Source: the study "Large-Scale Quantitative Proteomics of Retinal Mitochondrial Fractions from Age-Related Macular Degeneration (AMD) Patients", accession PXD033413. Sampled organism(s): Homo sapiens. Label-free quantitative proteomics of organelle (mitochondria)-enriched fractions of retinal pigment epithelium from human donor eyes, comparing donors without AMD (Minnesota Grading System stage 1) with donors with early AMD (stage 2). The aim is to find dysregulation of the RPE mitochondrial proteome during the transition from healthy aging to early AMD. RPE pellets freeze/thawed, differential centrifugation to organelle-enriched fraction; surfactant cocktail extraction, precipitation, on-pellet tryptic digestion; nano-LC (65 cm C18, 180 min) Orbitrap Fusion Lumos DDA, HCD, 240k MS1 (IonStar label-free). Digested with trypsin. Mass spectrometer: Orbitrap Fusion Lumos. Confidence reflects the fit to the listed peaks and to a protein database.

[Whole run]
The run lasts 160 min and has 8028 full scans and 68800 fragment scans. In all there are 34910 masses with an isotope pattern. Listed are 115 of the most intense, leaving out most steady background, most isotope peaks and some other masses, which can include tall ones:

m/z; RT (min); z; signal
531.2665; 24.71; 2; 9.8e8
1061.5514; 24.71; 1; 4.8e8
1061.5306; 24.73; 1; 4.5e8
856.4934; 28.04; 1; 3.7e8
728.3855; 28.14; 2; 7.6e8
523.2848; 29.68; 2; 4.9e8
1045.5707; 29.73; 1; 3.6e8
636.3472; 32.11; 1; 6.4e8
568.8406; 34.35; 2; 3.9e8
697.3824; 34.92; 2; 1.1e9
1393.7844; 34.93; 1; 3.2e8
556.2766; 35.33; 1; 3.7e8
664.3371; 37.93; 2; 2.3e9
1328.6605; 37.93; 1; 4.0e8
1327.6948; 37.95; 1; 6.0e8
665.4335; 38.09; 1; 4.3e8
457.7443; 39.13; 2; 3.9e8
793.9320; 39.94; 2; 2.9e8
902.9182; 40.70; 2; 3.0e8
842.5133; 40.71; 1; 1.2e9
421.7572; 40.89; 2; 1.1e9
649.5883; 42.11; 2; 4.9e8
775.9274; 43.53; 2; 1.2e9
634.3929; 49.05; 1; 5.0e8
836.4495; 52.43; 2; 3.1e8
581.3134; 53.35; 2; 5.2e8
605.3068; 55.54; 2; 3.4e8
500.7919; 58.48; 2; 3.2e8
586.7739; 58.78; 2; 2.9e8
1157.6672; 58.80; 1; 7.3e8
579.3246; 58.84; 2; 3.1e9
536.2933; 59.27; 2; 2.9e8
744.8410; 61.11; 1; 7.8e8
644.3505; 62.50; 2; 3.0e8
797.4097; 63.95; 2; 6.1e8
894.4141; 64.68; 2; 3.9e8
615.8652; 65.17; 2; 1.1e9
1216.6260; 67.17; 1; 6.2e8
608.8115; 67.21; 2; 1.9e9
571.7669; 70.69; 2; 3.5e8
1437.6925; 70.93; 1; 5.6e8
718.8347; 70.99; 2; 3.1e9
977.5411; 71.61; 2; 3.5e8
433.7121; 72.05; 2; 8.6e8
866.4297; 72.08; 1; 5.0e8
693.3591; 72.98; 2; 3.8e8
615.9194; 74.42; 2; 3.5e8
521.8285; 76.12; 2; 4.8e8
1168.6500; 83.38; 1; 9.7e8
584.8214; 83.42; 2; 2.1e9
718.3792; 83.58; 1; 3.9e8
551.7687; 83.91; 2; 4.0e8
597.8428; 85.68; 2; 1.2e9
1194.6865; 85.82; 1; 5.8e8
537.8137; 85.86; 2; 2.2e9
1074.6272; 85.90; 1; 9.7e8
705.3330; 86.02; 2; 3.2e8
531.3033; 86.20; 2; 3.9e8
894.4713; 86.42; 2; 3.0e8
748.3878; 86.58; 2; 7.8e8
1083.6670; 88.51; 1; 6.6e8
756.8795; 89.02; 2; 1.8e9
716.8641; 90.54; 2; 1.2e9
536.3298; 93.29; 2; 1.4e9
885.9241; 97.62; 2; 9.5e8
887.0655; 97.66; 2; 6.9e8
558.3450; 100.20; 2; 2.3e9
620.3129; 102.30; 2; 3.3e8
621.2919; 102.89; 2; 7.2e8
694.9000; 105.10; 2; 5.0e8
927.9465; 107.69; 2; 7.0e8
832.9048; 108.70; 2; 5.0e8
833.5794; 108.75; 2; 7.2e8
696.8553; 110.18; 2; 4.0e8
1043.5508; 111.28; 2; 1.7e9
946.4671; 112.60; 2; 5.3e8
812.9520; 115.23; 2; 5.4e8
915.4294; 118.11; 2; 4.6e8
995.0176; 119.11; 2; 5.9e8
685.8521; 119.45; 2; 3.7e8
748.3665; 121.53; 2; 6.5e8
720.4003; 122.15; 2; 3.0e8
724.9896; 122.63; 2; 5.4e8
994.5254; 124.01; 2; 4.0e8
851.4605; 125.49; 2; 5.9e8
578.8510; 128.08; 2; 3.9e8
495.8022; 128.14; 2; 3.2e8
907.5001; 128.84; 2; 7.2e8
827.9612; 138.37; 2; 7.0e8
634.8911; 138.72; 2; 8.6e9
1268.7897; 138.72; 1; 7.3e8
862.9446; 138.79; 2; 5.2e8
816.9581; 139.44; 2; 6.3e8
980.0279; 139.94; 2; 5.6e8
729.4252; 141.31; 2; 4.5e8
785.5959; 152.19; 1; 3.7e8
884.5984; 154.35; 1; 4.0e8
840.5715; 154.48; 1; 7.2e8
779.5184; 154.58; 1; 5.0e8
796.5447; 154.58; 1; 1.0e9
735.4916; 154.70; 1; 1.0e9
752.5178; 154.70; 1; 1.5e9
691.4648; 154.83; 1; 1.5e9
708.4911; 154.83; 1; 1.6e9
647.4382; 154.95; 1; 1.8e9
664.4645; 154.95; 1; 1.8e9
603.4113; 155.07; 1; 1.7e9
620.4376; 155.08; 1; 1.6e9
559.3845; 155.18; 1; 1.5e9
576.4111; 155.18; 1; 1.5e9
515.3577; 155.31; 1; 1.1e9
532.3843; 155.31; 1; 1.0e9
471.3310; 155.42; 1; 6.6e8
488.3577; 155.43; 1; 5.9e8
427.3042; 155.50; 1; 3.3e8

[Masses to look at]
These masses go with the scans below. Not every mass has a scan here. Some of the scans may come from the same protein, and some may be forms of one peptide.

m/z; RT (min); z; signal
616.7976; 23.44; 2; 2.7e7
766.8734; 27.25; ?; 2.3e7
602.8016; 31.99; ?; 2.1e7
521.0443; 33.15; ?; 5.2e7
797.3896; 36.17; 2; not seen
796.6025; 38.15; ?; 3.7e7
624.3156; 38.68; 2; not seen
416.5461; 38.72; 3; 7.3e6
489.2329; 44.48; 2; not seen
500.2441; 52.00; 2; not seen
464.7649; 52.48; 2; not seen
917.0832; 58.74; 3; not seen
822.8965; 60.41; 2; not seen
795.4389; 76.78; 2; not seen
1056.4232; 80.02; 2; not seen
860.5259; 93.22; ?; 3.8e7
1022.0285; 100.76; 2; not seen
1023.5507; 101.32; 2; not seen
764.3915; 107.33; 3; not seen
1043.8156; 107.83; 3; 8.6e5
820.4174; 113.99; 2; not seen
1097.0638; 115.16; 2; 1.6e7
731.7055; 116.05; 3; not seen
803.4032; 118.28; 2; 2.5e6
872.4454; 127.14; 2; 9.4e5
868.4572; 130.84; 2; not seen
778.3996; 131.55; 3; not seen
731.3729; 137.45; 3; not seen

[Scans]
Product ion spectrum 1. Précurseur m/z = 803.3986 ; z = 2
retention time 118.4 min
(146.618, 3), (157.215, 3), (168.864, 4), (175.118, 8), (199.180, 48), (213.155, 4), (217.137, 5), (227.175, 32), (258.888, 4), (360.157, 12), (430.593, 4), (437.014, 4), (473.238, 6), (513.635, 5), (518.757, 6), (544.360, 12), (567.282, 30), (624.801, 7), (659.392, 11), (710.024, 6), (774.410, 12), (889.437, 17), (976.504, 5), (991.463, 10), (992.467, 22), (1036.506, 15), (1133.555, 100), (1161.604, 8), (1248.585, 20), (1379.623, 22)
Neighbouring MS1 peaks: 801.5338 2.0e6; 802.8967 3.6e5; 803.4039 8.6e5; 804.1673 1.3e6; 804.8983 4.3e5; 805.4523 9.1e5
Ion assignments:
1133.555 → y9
199.180 → a2
227.175 → b2
567.282 → y9²⁺
1379.623 → y11
1248.585 → y10
889.437 → y7
1036.506 → y8
360.157 → int LMD
774.410 → y6
544.360 → y4
175.118 → y1
624.801 → y10²⁺
473.238 → b4
518.757 → y8²⁺
First choice: ILMDPFDDDLKQR
Posterior probability: 99%

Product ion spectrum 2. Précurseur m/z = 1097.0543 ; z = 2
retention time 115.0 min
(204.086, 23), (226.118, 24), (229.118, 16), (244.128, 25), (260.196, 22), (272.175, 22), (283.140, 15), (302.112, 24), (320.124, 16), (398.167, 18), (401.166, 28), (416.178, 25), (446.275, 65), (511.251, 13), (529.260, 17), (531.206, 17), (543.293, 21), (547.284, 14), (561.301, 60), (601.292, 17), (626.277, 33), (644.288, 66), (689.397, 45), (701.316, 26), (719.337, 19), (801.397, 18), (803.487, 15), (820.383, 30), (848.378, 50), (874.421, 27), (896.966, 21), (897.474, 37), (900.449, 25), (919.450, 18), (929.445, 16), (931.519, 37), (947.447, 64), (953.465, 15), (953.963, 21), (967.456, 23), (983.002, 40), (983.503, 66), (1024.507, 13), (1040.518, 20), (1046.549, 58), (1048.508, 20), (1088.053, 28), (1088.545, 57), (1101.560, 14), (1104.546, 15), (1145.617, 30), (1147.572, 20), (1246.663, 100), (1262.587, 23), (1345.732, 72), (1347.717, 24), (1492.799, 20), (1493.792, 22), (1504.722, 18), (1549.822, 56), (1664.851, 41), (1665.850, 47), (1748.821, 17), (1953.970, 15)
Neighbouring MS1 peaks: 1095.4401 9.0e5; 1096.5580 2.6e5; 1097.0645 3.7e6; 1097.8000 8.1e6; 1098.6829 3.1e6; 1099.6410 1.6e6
Ion assignments:
1246.663 → y10
1345.732 → y11
644.288 → b6
983.503 → y17²⁺ iso1
446.275 → y3
947.447 → b9
561.301 → y4
1046.549 → y8
1088.545 → precursor-NH3²⁺
1549.822 → y13
848.378 → b8
1665.850 → y14 iso1
689.397 → y5
1664.851 → y14
983.002 → y17²⁺
931.519 → y7
626.277 → b6-H2O
820.383 → a8
1145.617 → y9
401.166 → b4
1088.053 → precursor-H2O²⁺
874.421 → b16²⁺
416.178 → int DGDK
244.128 → int DK
302.112 → int DW
967.456 → b17²⁺
1262.587 → b12
260.196 → y2
1493.792 → y12 iso1
543.293 → y4-H2O
1492.799 → y12
1040.518 → y18²⁺
1504.722 → b14
919.450 → a9
529.260 → b5
320.124 → int DGF
229.118 → b2
511.251 → b5-H2O
First choice: IDGDKDGFVTVDELKDWIK
Posterior probability: 99%

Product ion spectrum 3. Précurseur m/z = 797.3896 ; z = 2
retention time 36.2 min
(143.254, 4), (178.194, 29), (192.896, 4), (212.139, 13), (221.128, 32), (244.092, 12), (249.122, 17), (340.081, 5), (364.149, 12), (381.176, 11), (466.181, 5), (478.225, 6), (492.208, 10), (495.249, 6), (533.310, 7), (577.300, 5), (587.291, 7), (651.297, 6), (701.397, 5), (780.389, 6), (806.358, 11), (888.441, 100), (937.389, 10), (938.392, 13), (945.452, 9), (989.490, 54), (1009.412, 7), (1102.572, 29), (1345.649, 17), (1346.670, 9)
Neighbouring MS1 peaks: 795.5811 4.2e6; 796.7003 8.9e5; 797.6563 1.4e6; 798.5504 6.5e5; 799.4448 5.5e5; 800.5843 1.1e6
Ion assignments:
888.441 → y7
989.490 → y8
221.128 → a2
1102.572 → y9
1345.649 → y11
249.122 → b2
364.149 → b3
244.092 → int DQ
492.208 → b4
533.310 → y4
495.249 → y8²⁺
First choice: TFDQLTPEESKE[+14.0157]R
Posterior probability: 50%
Not ruled out: TFDQLTPEESKER[+14.0157] (15%); TFDQLTPEE[+14.0157]SKER (10%); TFDQLTPE[+14.0157]ESKER (10%)
The site of the modification is ambiguous.

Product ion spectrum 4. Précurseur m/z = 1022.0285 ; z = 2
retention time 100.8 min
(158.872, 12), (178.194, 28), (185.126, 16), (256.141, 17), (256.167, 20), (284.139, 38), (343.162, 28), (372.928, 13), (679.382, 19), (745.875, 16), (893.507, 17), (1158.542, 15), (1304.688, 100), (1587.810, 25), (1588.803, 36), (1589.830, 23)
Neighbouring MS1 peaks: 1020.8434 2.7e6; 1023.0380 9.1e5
Ion assignments:
1304.688 → y11
284.139 → int PW
1588.803 → y13 iso1
343.162 → int AAAE
1587.810 → y13
256.167 → b3
679.382 → y5
893.507 → y7
256.141 → int PW-CO
185.126 → b2
745.875 → y12²⁺
First choice: IAAAEPWPENATLYQQLK
Posterior probability: 90%

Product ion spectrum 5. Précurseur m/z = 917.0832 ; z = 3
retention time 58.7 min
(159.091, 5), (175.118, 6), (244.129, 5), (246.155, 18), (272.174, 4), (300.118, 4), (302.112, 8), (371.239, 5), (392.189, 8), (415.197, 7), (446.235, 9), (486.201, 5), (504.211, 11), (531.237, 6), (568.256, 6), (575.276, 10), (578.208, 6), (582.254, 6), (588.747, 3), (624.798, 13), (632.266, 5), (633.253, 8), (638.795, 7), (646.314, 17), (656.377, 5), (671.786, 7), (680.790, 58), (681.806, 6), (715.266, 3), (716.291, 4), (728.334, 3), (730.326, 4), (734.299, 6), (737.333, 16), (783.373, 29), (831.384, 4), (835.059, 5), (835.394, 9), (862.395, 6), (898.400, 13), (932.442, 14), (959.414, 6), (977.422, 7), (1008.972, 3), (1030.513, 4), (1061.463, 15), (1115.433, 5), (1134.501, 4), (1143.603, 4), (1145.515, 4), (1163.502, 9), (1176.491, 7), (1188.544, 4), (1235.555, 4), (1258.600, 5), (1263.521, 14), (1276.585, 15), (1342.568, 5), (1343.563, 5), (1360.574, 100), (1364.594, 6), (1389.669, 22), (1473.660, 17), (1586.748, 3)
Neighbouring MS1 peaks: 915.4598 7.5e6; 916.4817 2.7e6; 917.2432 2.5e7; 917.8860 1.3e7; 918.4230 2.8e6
Ion assignments:
1360.574 → y12
680.790 → y12²⁺
783.373 → y7
1389.669 → b11
246.155 → y2
646.314 → y6
1473.660 → y13
737.333 → y13²⁺
1276.585 → b10
1061.463 → y9
1263.521 → y11
898.400 → y8
504.211 → b4
575.276 → y5
835.394 → y21³⁺ iso1
446.235 → y4
1163.502 → b9
633.253 → b5
302.112 → int DW
392.189 → y7²⁺
1176.491 → y10
415.197 → int DWI
977.422 → b8
638.795 → b10²⁺
671.786 → y12-H2O²⁺
175.118 → y1
959.414 → b8-H2O
578.208 → int PSDYD
734.299 → b6
582.254 → b9²⁺
531.237 → y9²⁺
862.395 → b7
1342.568 → y12-H2O
1343.563 → y12-H2O iso1
632.266 → y11²⁺
835.059 → y21³⁺
244.129 → int DK
159.091 → Imm-W
486.201 → b4-H2O
300.118 → int PSD
716.291 → b6-H2O
715.266 → int PSDYDH
588.747 → y10²⁺
1586.748 → y14
First choice: MDKEETKDWILPSDYDHAEAEAR
Posterior probability: 99%

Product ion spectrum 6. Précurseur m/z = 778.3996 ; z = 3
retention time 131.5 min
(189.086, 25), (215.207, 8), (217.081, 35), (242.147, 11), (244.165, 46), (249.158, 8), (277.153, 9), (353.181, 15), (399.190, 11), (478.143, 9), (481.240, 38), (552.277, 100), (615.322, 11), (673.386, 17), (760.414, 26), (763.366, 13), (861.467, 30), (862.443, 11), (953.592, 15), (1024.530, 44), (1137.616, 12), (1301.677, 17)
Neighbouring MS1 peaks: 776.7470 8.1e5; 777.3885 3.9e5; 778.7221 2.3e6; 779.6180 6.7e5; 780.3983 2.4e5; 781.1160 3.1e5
Ion assignments:
244.165 → y2
1024.530 → y10
217.081 → b2
861.467 → y9
760.414 → y8
189.086 → a2
673.386 → y7
1137.616 → y11
399.190 → b4-H2O
277.153 → int LY
249.158 → y5-H2O²⁺
First choice: SEVTFSTPALYIYTSGTTGLPK
Posterior probability: 90%

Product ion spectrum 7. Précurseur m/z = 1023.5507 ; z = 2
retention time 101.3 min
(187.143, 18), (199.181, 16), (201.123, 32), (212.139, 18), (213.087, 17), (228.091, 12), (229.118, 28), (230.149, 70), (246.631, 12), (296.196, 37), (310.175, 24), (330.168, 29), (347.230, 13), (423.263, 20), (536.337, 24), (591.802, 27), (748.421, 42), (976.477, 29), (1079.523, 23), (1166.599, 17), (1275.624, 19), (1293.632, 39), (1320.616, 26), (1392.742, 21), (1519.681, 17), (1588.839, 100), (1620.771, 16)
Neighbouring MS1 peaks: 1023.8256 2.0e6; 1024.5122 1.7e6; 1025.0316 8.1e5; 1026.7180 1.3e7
Ion assignments:
1588.839 → y14
230.149 → int TK
748.421 → y6
1293.632 → y11
296.196 → int PVV
201.123 → a2
330.168 → b3
229.118 → b2
536.337 → y4
310.175 → y2
1079.523 → y9
1392.742 → y12
423.263 → y3
1275.624 → y11-H2O
212.139 → int TK-H2O
213.087 → int PD
First choice: DLTKPVVTISDEPDILYK
Posterior probability: 99%

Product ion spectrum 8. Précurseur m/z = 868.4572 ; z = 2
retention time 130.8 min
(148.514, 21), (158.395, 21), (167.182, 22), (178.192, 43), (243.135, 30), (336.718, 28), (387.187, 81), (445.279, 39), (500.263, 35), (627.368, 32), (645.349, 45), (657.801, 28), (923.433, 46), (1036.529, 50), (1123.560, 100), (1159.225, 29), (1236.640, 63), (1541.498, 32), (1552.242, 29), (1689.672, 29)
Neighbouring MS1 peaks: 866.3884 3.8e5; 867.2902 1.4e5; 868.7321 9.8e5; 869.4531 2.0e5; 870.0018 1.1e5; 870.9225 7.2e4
Ion assignments:
1123.560 → y10
387.187 → b4
1236.640 → y11
1036.529 → y9
923.433 → y8
645.349 → y6
500.263 → b5
243.135 → int IE
First choice: SGIEILSLYDAE[+14.0157]NLGK
Posterior probability: 25%

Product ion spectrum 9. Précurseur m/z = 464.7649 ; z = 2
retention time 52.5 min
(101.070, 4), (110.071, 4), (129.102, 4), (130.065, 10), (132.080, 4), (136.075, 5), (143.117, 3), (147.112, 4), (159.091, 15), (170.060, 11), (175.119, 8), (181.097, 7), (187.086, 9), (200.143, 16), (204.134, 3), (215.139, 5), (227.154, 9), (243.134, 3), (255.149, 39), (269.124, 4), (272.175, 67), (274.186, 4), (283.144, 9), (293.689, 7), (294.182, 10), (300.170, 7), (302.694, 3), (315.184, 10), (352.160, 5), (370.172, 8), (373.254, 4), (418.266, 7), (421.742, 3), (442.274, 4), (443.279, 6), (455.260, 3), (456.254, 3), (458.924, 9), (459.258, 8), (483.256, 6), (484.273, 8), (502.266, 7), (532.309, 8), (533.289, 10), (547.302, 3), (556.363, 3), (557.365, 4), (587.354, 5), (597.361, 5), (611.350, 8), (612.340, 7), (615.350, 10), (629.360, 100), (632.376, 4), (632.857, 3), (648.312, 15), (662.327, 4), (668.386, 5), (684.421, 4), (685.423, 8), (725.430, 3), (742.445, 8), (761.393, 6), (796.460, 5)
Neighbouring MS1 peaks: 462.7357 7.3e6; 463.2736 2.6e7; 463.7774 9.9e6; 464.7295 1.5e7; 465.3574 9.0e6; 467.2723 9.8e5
Ion assignments:
629.360 → y6
272.175 → a2
159.091 → Imm-W
315.184 → y6²⁺
611.350 → y6-H2O
742.445 → y7
370.172 → int PNGT
532.309 → y5
612.340 → y6-NH3
418.266 → y4
300.170 → b2
483.256 → int PNGTL
215.139 → int TL
269.124 → int PNG
129.102 → y1-H2O
147.112 → y1
456.254 → precursor-NH3²⁺
First choice: WLPNGTLK
Posterior probability: 99%

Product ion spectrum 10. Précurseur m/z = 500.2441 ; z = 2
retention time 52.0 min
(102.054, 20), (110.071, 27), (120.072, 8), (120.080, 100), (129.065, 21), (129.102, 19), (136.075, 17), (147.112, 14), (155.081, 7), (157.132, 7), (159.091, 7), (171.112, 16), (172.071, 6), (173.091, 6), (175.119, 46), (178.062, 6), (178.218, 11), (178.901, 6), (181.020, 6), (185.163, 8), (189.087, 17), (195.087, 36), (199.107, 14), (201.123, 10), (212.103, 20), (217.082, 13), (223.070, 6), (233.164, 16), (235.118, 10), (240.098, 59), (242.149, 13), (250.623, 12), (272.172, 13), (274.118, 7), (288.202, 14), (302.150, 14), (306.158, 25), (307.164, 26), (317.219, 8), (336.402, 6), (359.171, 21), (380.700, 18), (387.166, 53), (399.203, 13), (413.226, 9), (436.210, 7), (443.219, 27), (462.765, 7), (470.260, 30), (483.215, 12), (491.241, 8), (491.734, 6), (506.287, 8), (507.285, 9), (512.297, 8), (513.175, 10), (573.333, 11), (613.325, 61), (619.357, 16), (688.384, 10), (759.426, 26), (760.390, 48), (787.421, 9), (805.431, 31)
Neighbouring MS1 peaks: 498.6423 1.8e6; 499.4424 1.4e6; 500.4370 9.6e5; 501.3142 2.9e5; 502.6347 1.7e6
Ion assignments:
120.080 → Imm-F
613.325 → y5
240.098 → b2
387.166 → b3
760.390 → y6
175.119 → y1
195.087 → int GH
443.219 → y3
110.071 → Imm-H
307.164 → y5²⁺
306.158 → y2
359.171 → a3
212.103 → a2
380.700 → y6²⁺
171.112 → int LG
250.623 → y4²⁺
491.241 → precursor-H2O²⁺
436.210 → y7-NH3²⁺
491.734 → precursor-NH3²⁺
223.070 → b2-NH3
First choice: [-17.0265]-QQFLGHMR
Posterior probability: 99%

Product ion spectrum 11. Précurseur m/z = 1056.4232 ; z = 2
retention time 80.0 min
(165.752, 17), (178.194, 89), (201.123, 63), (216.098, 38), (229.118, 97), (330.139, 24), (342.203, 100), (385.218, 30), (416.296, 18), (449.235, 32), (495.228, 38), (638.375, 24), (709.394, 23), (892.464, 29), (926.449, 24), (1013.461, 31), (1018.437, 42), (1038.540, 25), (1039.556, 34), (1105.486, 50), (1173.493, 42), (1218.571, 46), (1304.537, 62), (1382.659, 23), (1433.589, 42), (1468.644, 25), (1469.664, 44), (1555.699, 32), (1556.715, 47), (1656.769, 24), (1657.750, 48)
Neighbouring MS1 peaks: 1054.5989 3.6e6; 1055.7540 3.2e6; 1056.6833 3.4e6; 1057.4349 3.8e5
Ion assignments:
1304.537 → y11
1433.589 → y12
1173.493 → y10
216.098 → b2
1013.461 → y9
330.139 → b3
First choice: SQNYWEMC[+57.0215]SFSETEASR
Posterior probability: 90%
Likely also present: DLLLTSSYLSDSGSTGEHTK [z=2] - b2 229.118, b3 342.203, y11 1105.486, y12 1218.571, y15 1555.699

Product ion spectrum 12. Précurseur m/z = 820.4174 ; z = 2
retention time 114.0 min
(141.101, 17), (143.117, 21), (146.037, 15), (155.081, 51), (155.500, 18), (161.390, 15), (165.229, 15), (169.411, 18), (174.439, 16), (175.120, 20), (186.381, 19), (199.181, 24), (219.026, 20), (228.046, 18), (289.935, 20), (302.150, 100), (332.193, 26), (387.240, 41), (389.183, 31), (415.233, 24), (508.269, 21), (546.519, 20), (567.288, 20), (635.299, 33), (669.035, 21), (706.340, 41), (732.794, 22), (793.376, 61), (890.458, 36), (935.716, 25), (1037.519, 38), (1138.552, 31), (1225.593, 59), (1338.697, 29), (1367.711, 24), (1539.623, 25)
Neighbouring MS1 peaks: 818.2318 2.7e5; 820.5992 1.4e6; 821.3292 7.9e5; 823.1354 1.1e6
Ion assignments:
302.150 → b3
1225.593 → y12
155.081 → b2
387.240 → a4
706.340 → y7
1037.519 → y10
890.458 → y9
635.299 → y6
1138.552 → y11
1338.697 → y13
415.233 → b4
First choice: PGFLSTFALATDQGSK
Posterior probability: 99%

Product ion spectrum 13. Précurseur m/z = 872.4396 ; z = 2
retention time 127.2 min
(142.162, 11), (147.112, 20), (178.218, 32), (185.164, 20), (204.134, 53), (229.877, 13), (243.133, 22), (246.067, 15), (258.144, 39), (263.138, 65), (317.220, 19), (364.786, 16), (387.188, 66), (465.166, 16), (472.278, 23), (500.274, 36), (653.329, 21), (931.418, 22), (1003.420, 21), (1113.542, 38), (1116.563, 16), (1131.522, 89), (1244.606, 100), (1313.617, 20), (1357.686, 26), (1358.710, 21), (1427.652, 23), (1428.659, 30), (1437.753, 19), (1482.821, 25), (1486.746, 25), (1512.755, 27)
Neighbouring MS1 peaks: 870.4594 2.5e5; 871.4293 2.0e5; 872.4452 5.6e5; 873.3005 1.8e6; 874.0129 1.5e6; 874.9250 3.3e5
Ion assignments:
1244.606 → y11
1131.522 → y10
387.188 → b4
204.134 → y2
258.144 → b3
500.274 → b5
1428.659 → b13 iso1
1357.686 → y12
1486.746 → y13
472.278 → a5
1427.652 → b13
931.418 → y8
243.133 → int IE
653.329 → y6
1313.617 → b12
147.112 → y1
317.220 → y3
First choice: SGIEILSLYDAENLGK + a sodium ion in place of a proton (+21.982 Da) (site open)
Posterior probability: 90%

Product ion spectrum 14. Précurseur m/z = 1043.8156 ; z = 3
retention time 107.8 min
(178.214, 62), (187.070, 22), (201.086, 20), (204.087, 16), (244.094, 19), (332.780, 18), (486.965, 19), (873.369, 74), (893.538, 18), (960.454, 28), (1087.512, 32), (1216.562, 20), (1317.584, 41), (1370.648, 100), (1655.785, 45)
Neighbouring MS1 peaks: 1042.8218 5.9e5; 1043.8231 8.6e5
Ion assignments:
873.369 → y7
1655.785 → y14
1317.584 → y11
1087.512 → y9
187.070 → b2
201.086 → int EA
1216.562 → y10
First choice: GEAEQPGGSGGQGPPPAPQLTETLGFYESDR
Posterior probability: 60%

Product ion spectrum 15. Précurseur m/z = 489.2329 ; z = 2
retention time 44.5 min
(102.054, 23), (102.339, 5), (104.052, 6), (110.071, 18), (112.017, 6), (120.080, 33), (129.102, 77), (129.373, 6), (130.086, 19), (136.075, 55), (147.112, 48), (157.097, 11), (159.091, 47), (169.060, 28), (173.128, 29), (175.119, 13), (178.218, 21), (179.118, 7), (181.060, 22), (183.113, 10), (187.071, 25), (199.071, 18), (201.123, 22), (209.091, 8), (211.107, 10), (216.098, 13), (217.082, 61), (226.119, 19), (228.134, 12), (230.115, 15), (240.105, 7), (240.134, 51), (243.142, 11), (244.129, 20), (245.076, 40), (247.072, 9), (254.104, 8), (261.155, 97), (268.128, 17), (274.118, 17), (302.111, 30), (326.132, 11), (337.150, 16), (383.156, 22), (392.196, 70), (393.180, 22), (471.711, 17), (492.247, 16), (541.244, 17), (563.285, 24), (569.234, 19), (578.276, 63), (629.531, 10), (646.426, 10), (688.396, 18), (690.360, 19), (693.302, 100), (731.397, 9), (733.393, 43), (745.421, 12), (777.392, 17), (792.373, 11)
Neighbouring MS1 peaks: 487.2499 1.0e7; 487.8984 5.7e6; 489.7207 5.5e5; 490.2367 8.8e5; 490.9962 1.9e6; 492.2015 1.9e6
Ion assignments:
129.102 → y1-H2O
217.082 → a2
147.112 → y1
733.393 → y7
245.076 → b2
563.285 → y5
102.054 → Imm-E
393.180 → y3
244.129 → y2-H2O
130.086 → y1-NH3
492.247 → y4
104.052 → Imm-M
First choice: DEGLAVMDK
Posterior probability: 99%
Likely also present: EGVDWMNK [z=2] - b2 187.071, y2 261.155, y3 392.196, y4 578.276, y5 693.302, y6 792.373

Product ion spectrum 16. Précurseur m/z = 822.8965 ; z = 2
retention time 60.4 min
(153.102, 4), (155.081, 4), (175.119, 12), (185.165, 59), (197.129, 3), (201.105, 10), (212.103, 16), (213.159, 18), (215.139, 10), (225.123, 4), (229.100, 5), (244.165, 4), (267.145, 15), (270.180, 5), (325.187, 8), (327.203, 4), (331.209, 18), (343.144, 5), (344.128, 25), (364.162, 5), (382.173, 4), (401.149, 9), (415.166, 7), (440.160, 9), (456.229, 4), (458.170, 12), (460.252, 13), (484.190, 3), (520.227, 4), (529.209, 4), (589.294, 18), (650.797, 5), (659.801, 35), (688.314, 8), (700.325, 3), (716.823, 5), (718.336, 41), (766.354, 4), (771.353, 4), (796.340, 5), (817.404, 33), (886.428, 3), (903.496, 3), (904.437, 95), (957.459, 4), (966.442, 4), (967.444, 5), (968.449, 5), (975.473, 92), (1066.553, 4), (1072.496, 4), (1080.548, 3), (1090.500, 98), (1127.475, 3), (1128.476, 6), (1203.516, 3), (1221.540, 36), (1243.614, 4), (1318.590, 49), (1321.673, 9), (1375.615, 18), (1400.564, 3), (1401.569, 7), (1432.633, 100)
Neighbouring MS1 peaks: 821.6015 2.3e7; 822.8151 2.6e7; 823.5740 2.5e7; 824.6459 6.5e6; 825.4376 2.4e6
Ion assignments:
1432.633 → y14
1090.500 → y10
904.437 → y8
975.473 → y9
185.165 → a2
1318.590 → y12
718.336 → y6
1221.540 → y11
659.801 → y12²⁺
817.404 → y7
344.128 → int PMD
331.209 → y3
589.294 → y5
213.159 → b2
1375.615 → y13
212.103 → int GGP
460.252 → y4
175.119 → y1
201.105 → int PM-CO
401.149 → int GPMD
688.314 → y13²⁺
415.166 → int PMDA
716.823 → y14²⁺
650.797 → y12-H2O²⁺
229.100 → int PM
343.144 → int GGPM
270.180 → b3
1072.496 → y10-H2O
957.459 → y9-H2O
766.354 → y15²⁺
327.203 → b4
155.081 → int GP
700.325 → y6-H2O
886.428 → y8-H2O
First choice: LVGGPMDASVEEEGVR
Posterior probability: 99%

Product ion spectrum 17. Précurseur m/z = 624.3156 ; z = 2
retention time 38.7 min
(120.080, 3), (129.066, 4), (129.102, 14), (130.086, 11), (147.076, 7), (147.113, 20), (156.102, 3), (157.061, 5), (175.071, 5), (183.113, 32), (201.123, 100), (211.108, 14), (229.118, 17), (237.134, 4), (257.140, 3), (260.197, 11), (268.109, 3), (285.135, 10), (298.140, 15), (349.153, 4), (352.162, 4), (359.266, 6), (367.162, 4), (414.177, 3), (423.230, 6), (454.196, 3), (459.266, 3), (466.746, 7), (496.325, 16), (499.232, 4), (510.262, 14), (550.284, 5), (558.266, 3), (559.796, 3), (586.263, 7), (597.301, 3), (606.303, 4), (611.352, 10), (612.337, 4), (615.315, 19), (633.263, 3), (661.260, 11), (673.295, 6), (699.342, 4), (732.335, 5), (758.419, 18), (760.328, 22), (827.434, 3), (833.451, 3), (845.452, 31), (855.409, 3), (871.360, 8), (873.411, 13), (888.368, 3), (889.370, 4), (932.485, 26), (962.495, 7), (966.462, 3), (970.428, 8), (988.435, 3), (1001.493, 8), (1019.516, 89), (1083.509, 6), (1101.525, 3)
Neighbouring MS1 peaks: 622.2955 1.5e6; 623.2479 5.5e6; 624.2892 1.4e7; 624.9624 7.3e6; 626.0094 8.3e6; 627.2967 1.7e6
Ion assignments:
201.123 → a2
1019.516 → y9
845.452 → y7
932.485 → y8
147.113 → y1
615.315 → precursor-H2O²⁺
758.419 → y6
229.118 → b2
496.325 → y4
298.140 → b3-H2O
510.262 → y9²⁺
129.102 → y1-H2O
211.108 → b2-H2O
260.197 → y2
130.086 → y1-NH3
611.352 → y5
970.428 → b9-H2O
871.360 → b8-H2O
466.746 → y8²⁺
147.076 → int SS-CO
359.266 → y3
1083.509 → b10-H2O
423.230 → y7²⁺
175.071 → int SS
157.061 → int SS-H2O
499.232 → int FDHV
237.134 → int HV
352.162 → int DHV
889.370 → b8
1101.525 → b10
988.435 → b9
120.080 → Imm-F
559.796 → y10²⁺
827.434 → y7-H2O
First choice: EVSSSFDHVIK
Posterior probability: 99%

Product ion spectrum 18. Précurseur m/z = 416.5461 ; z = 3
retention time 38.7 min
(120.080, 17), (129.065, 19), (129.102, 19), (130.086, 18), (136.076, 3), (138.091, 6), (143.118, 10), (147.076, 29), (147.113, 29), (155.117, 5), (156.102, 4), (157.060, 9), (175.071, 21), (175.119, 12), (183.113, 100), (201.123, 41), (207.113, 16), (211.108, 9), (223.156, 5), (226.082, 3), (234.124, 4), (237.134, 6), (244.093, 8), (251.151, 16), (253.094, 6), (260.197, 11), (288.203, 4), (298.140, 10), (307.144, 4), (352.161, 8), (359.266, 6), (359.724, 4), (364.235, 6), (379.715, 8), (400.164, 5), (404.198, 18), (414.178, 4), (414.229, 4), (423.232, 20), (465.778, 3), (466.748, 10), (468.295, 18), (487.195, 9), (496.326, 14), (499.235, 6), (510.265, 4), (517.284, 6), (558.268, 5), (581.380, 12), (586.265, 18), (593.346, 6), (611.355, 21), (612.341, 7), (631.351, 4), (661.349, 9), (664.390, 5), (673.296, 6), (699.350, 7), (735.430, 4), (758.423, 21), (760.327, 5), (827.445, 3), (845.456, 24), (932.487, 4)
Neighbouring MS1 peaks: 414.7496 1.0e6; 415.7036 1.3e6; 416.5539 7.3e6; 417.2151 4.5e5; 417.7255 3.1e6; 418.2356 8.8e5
Same neutral mass as scan 17, at another charge and at about the same time. Recurring here: that scan's y4, y5, y6, y7, y7²⁺, y8, y8²⁺ and y9²⁺.
Ion assignments:
201.123 → a2
147.113 → y1
845.456 → y7
611.355 → y5
758.423 → y6
423.232 → y7²⁺
129.102 → y1-H2O
130.086 → y1-NH3
120.080 → Imm-F
496.326 → y4
260.197 → y2
466.748 → y8²⁺
298.140 → b3-H2O
211.108 → b2-H2O
487.195 → int SFDH
352.161 → int DHV
379.715 → y6²⁺
359.266 → y3
593.346 → y5-H2O
499.235 → int FDHV
400.164 → int FDH
932.487 → y8
414.229 → y7-H2O²⁺
510.265 → y9²⁺
827.445 → y7-H2O
First choice: EVSSSFDHVIK
Posterior probability: 99%

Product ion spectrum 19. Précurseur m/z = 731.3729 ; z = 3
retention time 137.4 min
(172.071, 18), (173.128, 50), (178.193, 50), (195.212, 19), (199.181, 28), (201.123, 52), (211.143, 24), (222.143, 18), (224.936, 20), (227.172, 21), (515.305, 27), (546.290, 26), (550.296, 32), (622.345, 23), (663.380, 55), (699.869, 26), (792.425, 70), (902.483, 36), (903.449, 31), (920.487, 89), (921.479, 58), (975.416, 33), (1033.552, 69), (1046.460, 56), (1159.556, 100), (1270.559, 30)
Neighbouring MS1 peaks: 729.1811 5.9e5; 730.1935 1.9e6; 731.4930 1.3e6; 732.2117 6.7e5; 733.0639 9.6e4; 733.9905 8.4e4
Ion assignments:
1159.556 → b11
920.487 → y7
792.425 → y6
1033.552 → y8
1046.460 → b10
663.380 → y5
902.483 → y7-H2O
975.416 → b9
550.296 → y4
903.449 → y7-NH3
199.181 → int LI-CO
227.172 → int LI
First choice: KSDLEAN[+0.9840]SEALIQEIDFLR
Posterior probability: 80%

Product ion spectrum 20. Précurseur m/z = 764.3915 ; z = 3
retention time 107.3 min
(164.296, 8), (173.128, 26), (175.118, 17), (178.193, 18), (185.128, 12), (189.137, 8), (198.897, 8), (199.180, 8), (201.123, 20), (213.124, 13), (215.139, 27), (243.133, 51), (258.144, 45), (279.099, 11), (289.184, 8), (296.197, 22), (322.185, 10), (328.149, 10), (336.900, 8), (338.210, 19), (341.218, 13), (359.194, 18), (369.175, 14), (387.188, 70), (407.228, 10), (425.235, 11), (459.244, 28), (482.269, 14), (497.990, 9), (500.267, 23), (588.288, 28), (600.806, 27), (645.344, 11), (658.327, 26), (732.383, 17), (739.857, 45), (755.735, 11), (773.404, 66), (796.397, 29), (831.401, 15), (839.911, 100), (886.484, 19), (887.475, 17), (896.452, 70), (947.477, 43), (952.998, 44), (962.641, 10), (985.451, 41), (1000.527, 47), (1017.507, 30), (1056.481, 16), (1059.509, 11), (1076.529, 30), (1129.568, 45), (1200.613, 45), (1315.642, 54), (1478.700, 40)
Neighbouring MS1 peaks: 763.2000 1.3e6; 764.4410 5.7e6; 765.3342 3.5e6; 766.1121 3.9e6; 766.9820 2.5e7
Compared with scan 13, this peptide measures about 547.29 Da heavier. Shared peaks include scan 13's b3, b4 and b5. Shifted by that mass: that scan's y6 to 1200.613 (y10 here), y8 to 1478.700 (y12 here).
Ion assignments:
839.911 → y14²⁺
387.188 → b4
896.452 → y15²⁺
773.404 → y6
1315.642 → y11
243.133 → int IE
1000.527 → y8
258.144 → b3
739.857 → y12²⁺
1129.568 → y9
1200.613 → y10
952.998 → y16²⁺
1478.700 → y12
1017.507 → y17²⁺
796.397 → y13²⁺
588.288 → y4
459.244 → y3
600.806 → y10²⁺
215.139 → int IE-CO
658.327 → y11²⁺
173.128 → int LS-CO
500.267 → b5
201.123 → int LS
886.484 → y7
359.194 → a4
175.118 → y1
831.401 → y14-NH3²⁺
482.269 → b5-H2O
369.175 → b4-H2O
279.099 → int YD
322.185 → y2
First choice: SGIEILSLYDAENLGKEHFR
Posterior probability: 99%

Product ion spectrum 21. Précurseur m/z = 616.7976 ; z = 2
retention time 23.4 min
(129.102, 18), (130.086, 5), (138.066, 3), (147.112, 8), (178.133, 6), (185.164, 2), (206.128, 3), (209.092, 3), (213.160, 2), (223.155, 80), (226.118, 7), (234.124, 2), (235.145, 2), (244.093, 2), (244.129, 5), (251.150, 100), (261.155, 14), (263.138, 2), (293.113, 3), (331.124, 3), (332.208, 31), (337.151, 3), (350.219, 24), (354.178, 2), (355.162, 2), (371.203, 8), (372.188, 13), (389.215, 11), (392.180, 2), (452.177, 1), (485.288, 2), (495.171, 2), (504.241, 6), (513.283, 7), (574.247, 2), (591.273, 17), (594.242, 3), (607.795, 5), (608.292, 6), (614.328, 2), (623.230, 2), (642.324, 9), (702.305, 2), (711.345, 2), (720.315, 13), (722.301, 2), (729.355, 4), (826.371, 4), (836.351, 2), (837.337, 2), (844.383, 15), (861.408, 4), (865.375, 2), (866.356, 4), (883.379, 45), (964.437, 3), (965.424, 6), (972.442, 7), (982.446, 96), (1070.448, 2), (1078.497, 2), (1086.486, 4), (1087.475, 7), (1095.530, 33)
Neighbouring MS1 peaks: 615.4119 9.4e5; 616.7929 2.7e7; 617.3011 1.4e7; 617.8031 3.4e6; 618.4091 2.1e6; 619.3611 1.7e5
Ion assignments:
251.150 → b2
982.446 → y8
223.155 → a2
883.379 → y7
1095.530 → y9
332.208 → b3-H2O
350.219 → b3
129.102 → y1-H2O
591.273 → y5
844.383 → b7
261.155 → y2
720.315 → y6
372.188 → y3-NH3
389.215 → y3
642.324 → b5
147.112 → y1
371.203 → y3-H2O
513.283 → b4
972.442 → b8
965.424 → y8-NH3
608.292 → precursor-H2O²⁺ iso1
504.241 → y4
244.129 → y2-NH3
130.086 → y1-NH3
607.795 → precursor-H2O²⁺
729.355 → b6
866.356 → y7-NH3
826.371 → b7-H2O
1086.486 → b9
964.437 → y8-H2O
331.124 → int SDQ
293.113 → int YE
185.164 → int LV-CO
711.345 → b6-H2O
244.093 → int DQ
702.305 → y6-H2O
263.138 → int VY
485.288 → a4
213.160 → int LV
495.171 → int YESD
574.247 → y5-NH3
392.180 → int VYE
865.375 → y7-H2O
1078.497 → y9-NH3
235.145 → int VY-CO
614.328 → a5
First choice: HLVYESDQNK
Posterior probability: 99%

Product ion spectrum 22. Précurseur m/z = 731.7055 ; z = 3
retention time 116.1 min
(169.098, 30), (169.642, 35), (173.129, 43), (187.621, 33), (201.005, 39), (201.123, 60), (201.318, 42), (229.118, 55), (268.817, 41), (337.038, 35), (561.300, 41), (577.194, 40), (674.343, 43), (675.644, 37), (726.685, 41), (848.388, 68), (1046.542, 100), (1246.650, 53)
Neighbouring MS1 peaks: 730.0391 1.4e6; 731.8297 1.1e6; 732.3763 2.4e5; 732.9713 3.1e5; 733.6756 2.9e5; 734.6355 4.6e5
The same neutral mass as scan 2, at another charge. The peaks in common include that scan's b2, b8, y4, y8 and y10.
Ion assignments:
1046.542 → y8
848.388 → b8
201.123 → a2
229.118 → b2
1246.650 → y10
561.300 → y4
First choice: IDGDKDGFVTVDELKDWIK
Posterior probability: 90%

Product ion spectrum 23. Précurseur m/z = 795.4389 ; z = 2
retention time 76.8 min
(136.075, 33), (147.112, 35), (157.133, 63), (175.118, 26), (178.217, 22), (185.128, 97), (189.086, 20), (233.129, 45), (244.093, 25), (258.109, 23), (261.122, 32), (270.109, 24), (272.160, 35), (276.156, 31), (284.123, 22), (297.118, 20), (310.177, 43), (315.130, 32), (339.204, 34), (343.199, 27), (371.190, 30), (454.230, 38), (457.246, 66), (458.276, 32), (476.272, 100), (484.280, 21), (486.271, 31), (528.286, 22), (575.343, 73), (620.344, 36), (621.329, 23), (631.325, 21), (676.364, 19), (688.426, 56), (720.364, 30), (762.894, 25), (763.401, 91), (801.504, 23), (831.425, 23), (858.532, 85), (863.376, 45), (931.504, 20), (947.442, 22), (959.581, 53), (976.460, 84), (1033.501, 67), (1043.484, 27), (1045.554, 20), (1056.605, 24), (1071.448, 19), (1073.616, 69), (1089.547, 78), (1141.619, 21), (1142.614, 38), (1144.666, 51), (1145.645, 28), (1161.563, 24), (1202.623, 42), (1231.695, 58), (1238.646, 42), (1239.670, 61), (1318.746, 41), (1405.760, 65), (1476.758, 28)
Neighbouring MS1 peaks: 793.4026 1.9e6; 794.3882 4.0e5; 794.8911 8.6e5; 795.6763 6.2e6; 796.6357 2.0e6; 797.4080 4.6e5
Ion assignments:
476.272 → y4
185.128 → b2
858.532 → y8
575.343 → y5
1073.616 → y10
1405.760 → y14
157.133 → a2
1231.695 → y12
688.426 → y6
959.581 → y9
1144.666 → y11
1318.746 → y13
272.160 → b3
147.112 → y1
276.156 → y2
1056.605 → y10-NH3
801.504 → y7
First choice: IASSSANTGLIVSLEK
Posterior probability: 99%

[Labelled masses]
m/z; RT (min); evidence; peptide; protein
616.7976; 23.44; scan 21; HLVYESDQNK; CALU
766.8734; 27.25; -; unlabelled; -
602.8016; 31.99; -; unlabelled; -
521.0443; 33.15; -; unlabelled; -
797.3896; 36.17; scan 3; TFDQLTPEESKE[+14.0157]R (site uncertain); CALU
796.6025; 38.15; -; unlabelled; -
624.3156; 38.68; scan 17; EVSSSFDHVIK; MTCH2
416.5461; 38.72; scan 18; EVSSSFDHVIK; MTCH2
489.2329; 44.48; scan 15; DEGLAVMDK; ASPH
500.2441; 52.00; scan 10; [-17.0265]-QQFLGHMR; ASPH
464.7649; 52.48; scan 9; WLPNGTLK; ACSL5 (or a close relative)
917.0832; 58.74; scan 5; MDKEETKDWILPSDYDHAEAEAR; CALU
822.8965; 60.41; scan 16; LVGGPMDASVEEEGVR; CST3
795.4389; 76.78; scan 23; IASSSANTGLIVSLEK; LAMTOR3
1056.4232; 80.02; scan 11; SQNYWEMC[+57.0215]SFSETEASR; PLCL1
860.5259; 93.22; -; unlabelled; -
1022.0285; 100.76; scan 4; IAAAEPWPENATLYQQLK; MTX2
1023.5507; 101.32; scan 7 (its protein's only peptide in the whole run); DLTKPVVTISDEPDILYK; MRPS10 (rests on one peptide)
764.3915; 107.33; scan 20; SGIEILSLYDAENLGKEHFR; ACSL5
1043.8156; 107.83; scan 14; GEAEQPGGSGGQGPPPAPQLTETLGFYESDR (uncertain); TAPT1, if the peptide is right
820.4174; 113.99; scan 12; PGFLSTFALATDQGSK; LAMTOR3
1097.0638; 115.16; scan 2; IDGDKDGFVTVDELKDWIK; CALU
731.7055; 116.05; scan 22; IDGDKDGFVTVDELKDWIK; CALU
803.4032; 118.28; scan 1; ILMDPFDDDLKQR; ACSL5
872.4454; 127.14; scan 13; SGIEILSLYDAENLGK, carrying a sodium ion in place of a proton (+21.982 Da) at an undetermined site; ACSL5
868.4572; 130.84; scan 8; SGIEILSLYDAE[+14.0157]NLGK (only a guess); ACSL5, if the peptide is right
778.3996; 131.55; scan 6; SEVTFSTPALYIYTSGTTGLPK; SLC27A2
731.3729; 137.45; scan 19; KSDLEAN[+0.9840]SEALIQEIDFLR (uncertain); -

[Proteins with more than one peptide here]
- Scans 1, 9, 13 and 20: 4 peptides of Long-chain-fatty-acid--CoA ligase 5 (ACSL5, Q9ULC5). These scans cover residues 210-222, 226-245 and 529-536 of its 683 residues. 1 of the peptides could also come from a close relative. Scan 8 may belong here too.
- Scans 2, 3, 5, 21 and 22: 4 peptides of Calumenin (CALU, O43852). These scans cover residues 60-72, 80-98 and 249-281 of its 315 residues.
- Scans 10 and 15: 2 peptides of Aspartyl/asparaginyl beta-hydroxylase (ASPH, Q12797). These scans cover residues 430-437 and 599-607 of its 758 residues.
- Scans 12 and 23: 2 peptides of Ragulator complex protein LAMTOR3 (LAMTOR3, Q9UHA4). These scans cover residues 47-62 and 93-108 of its 124 residues.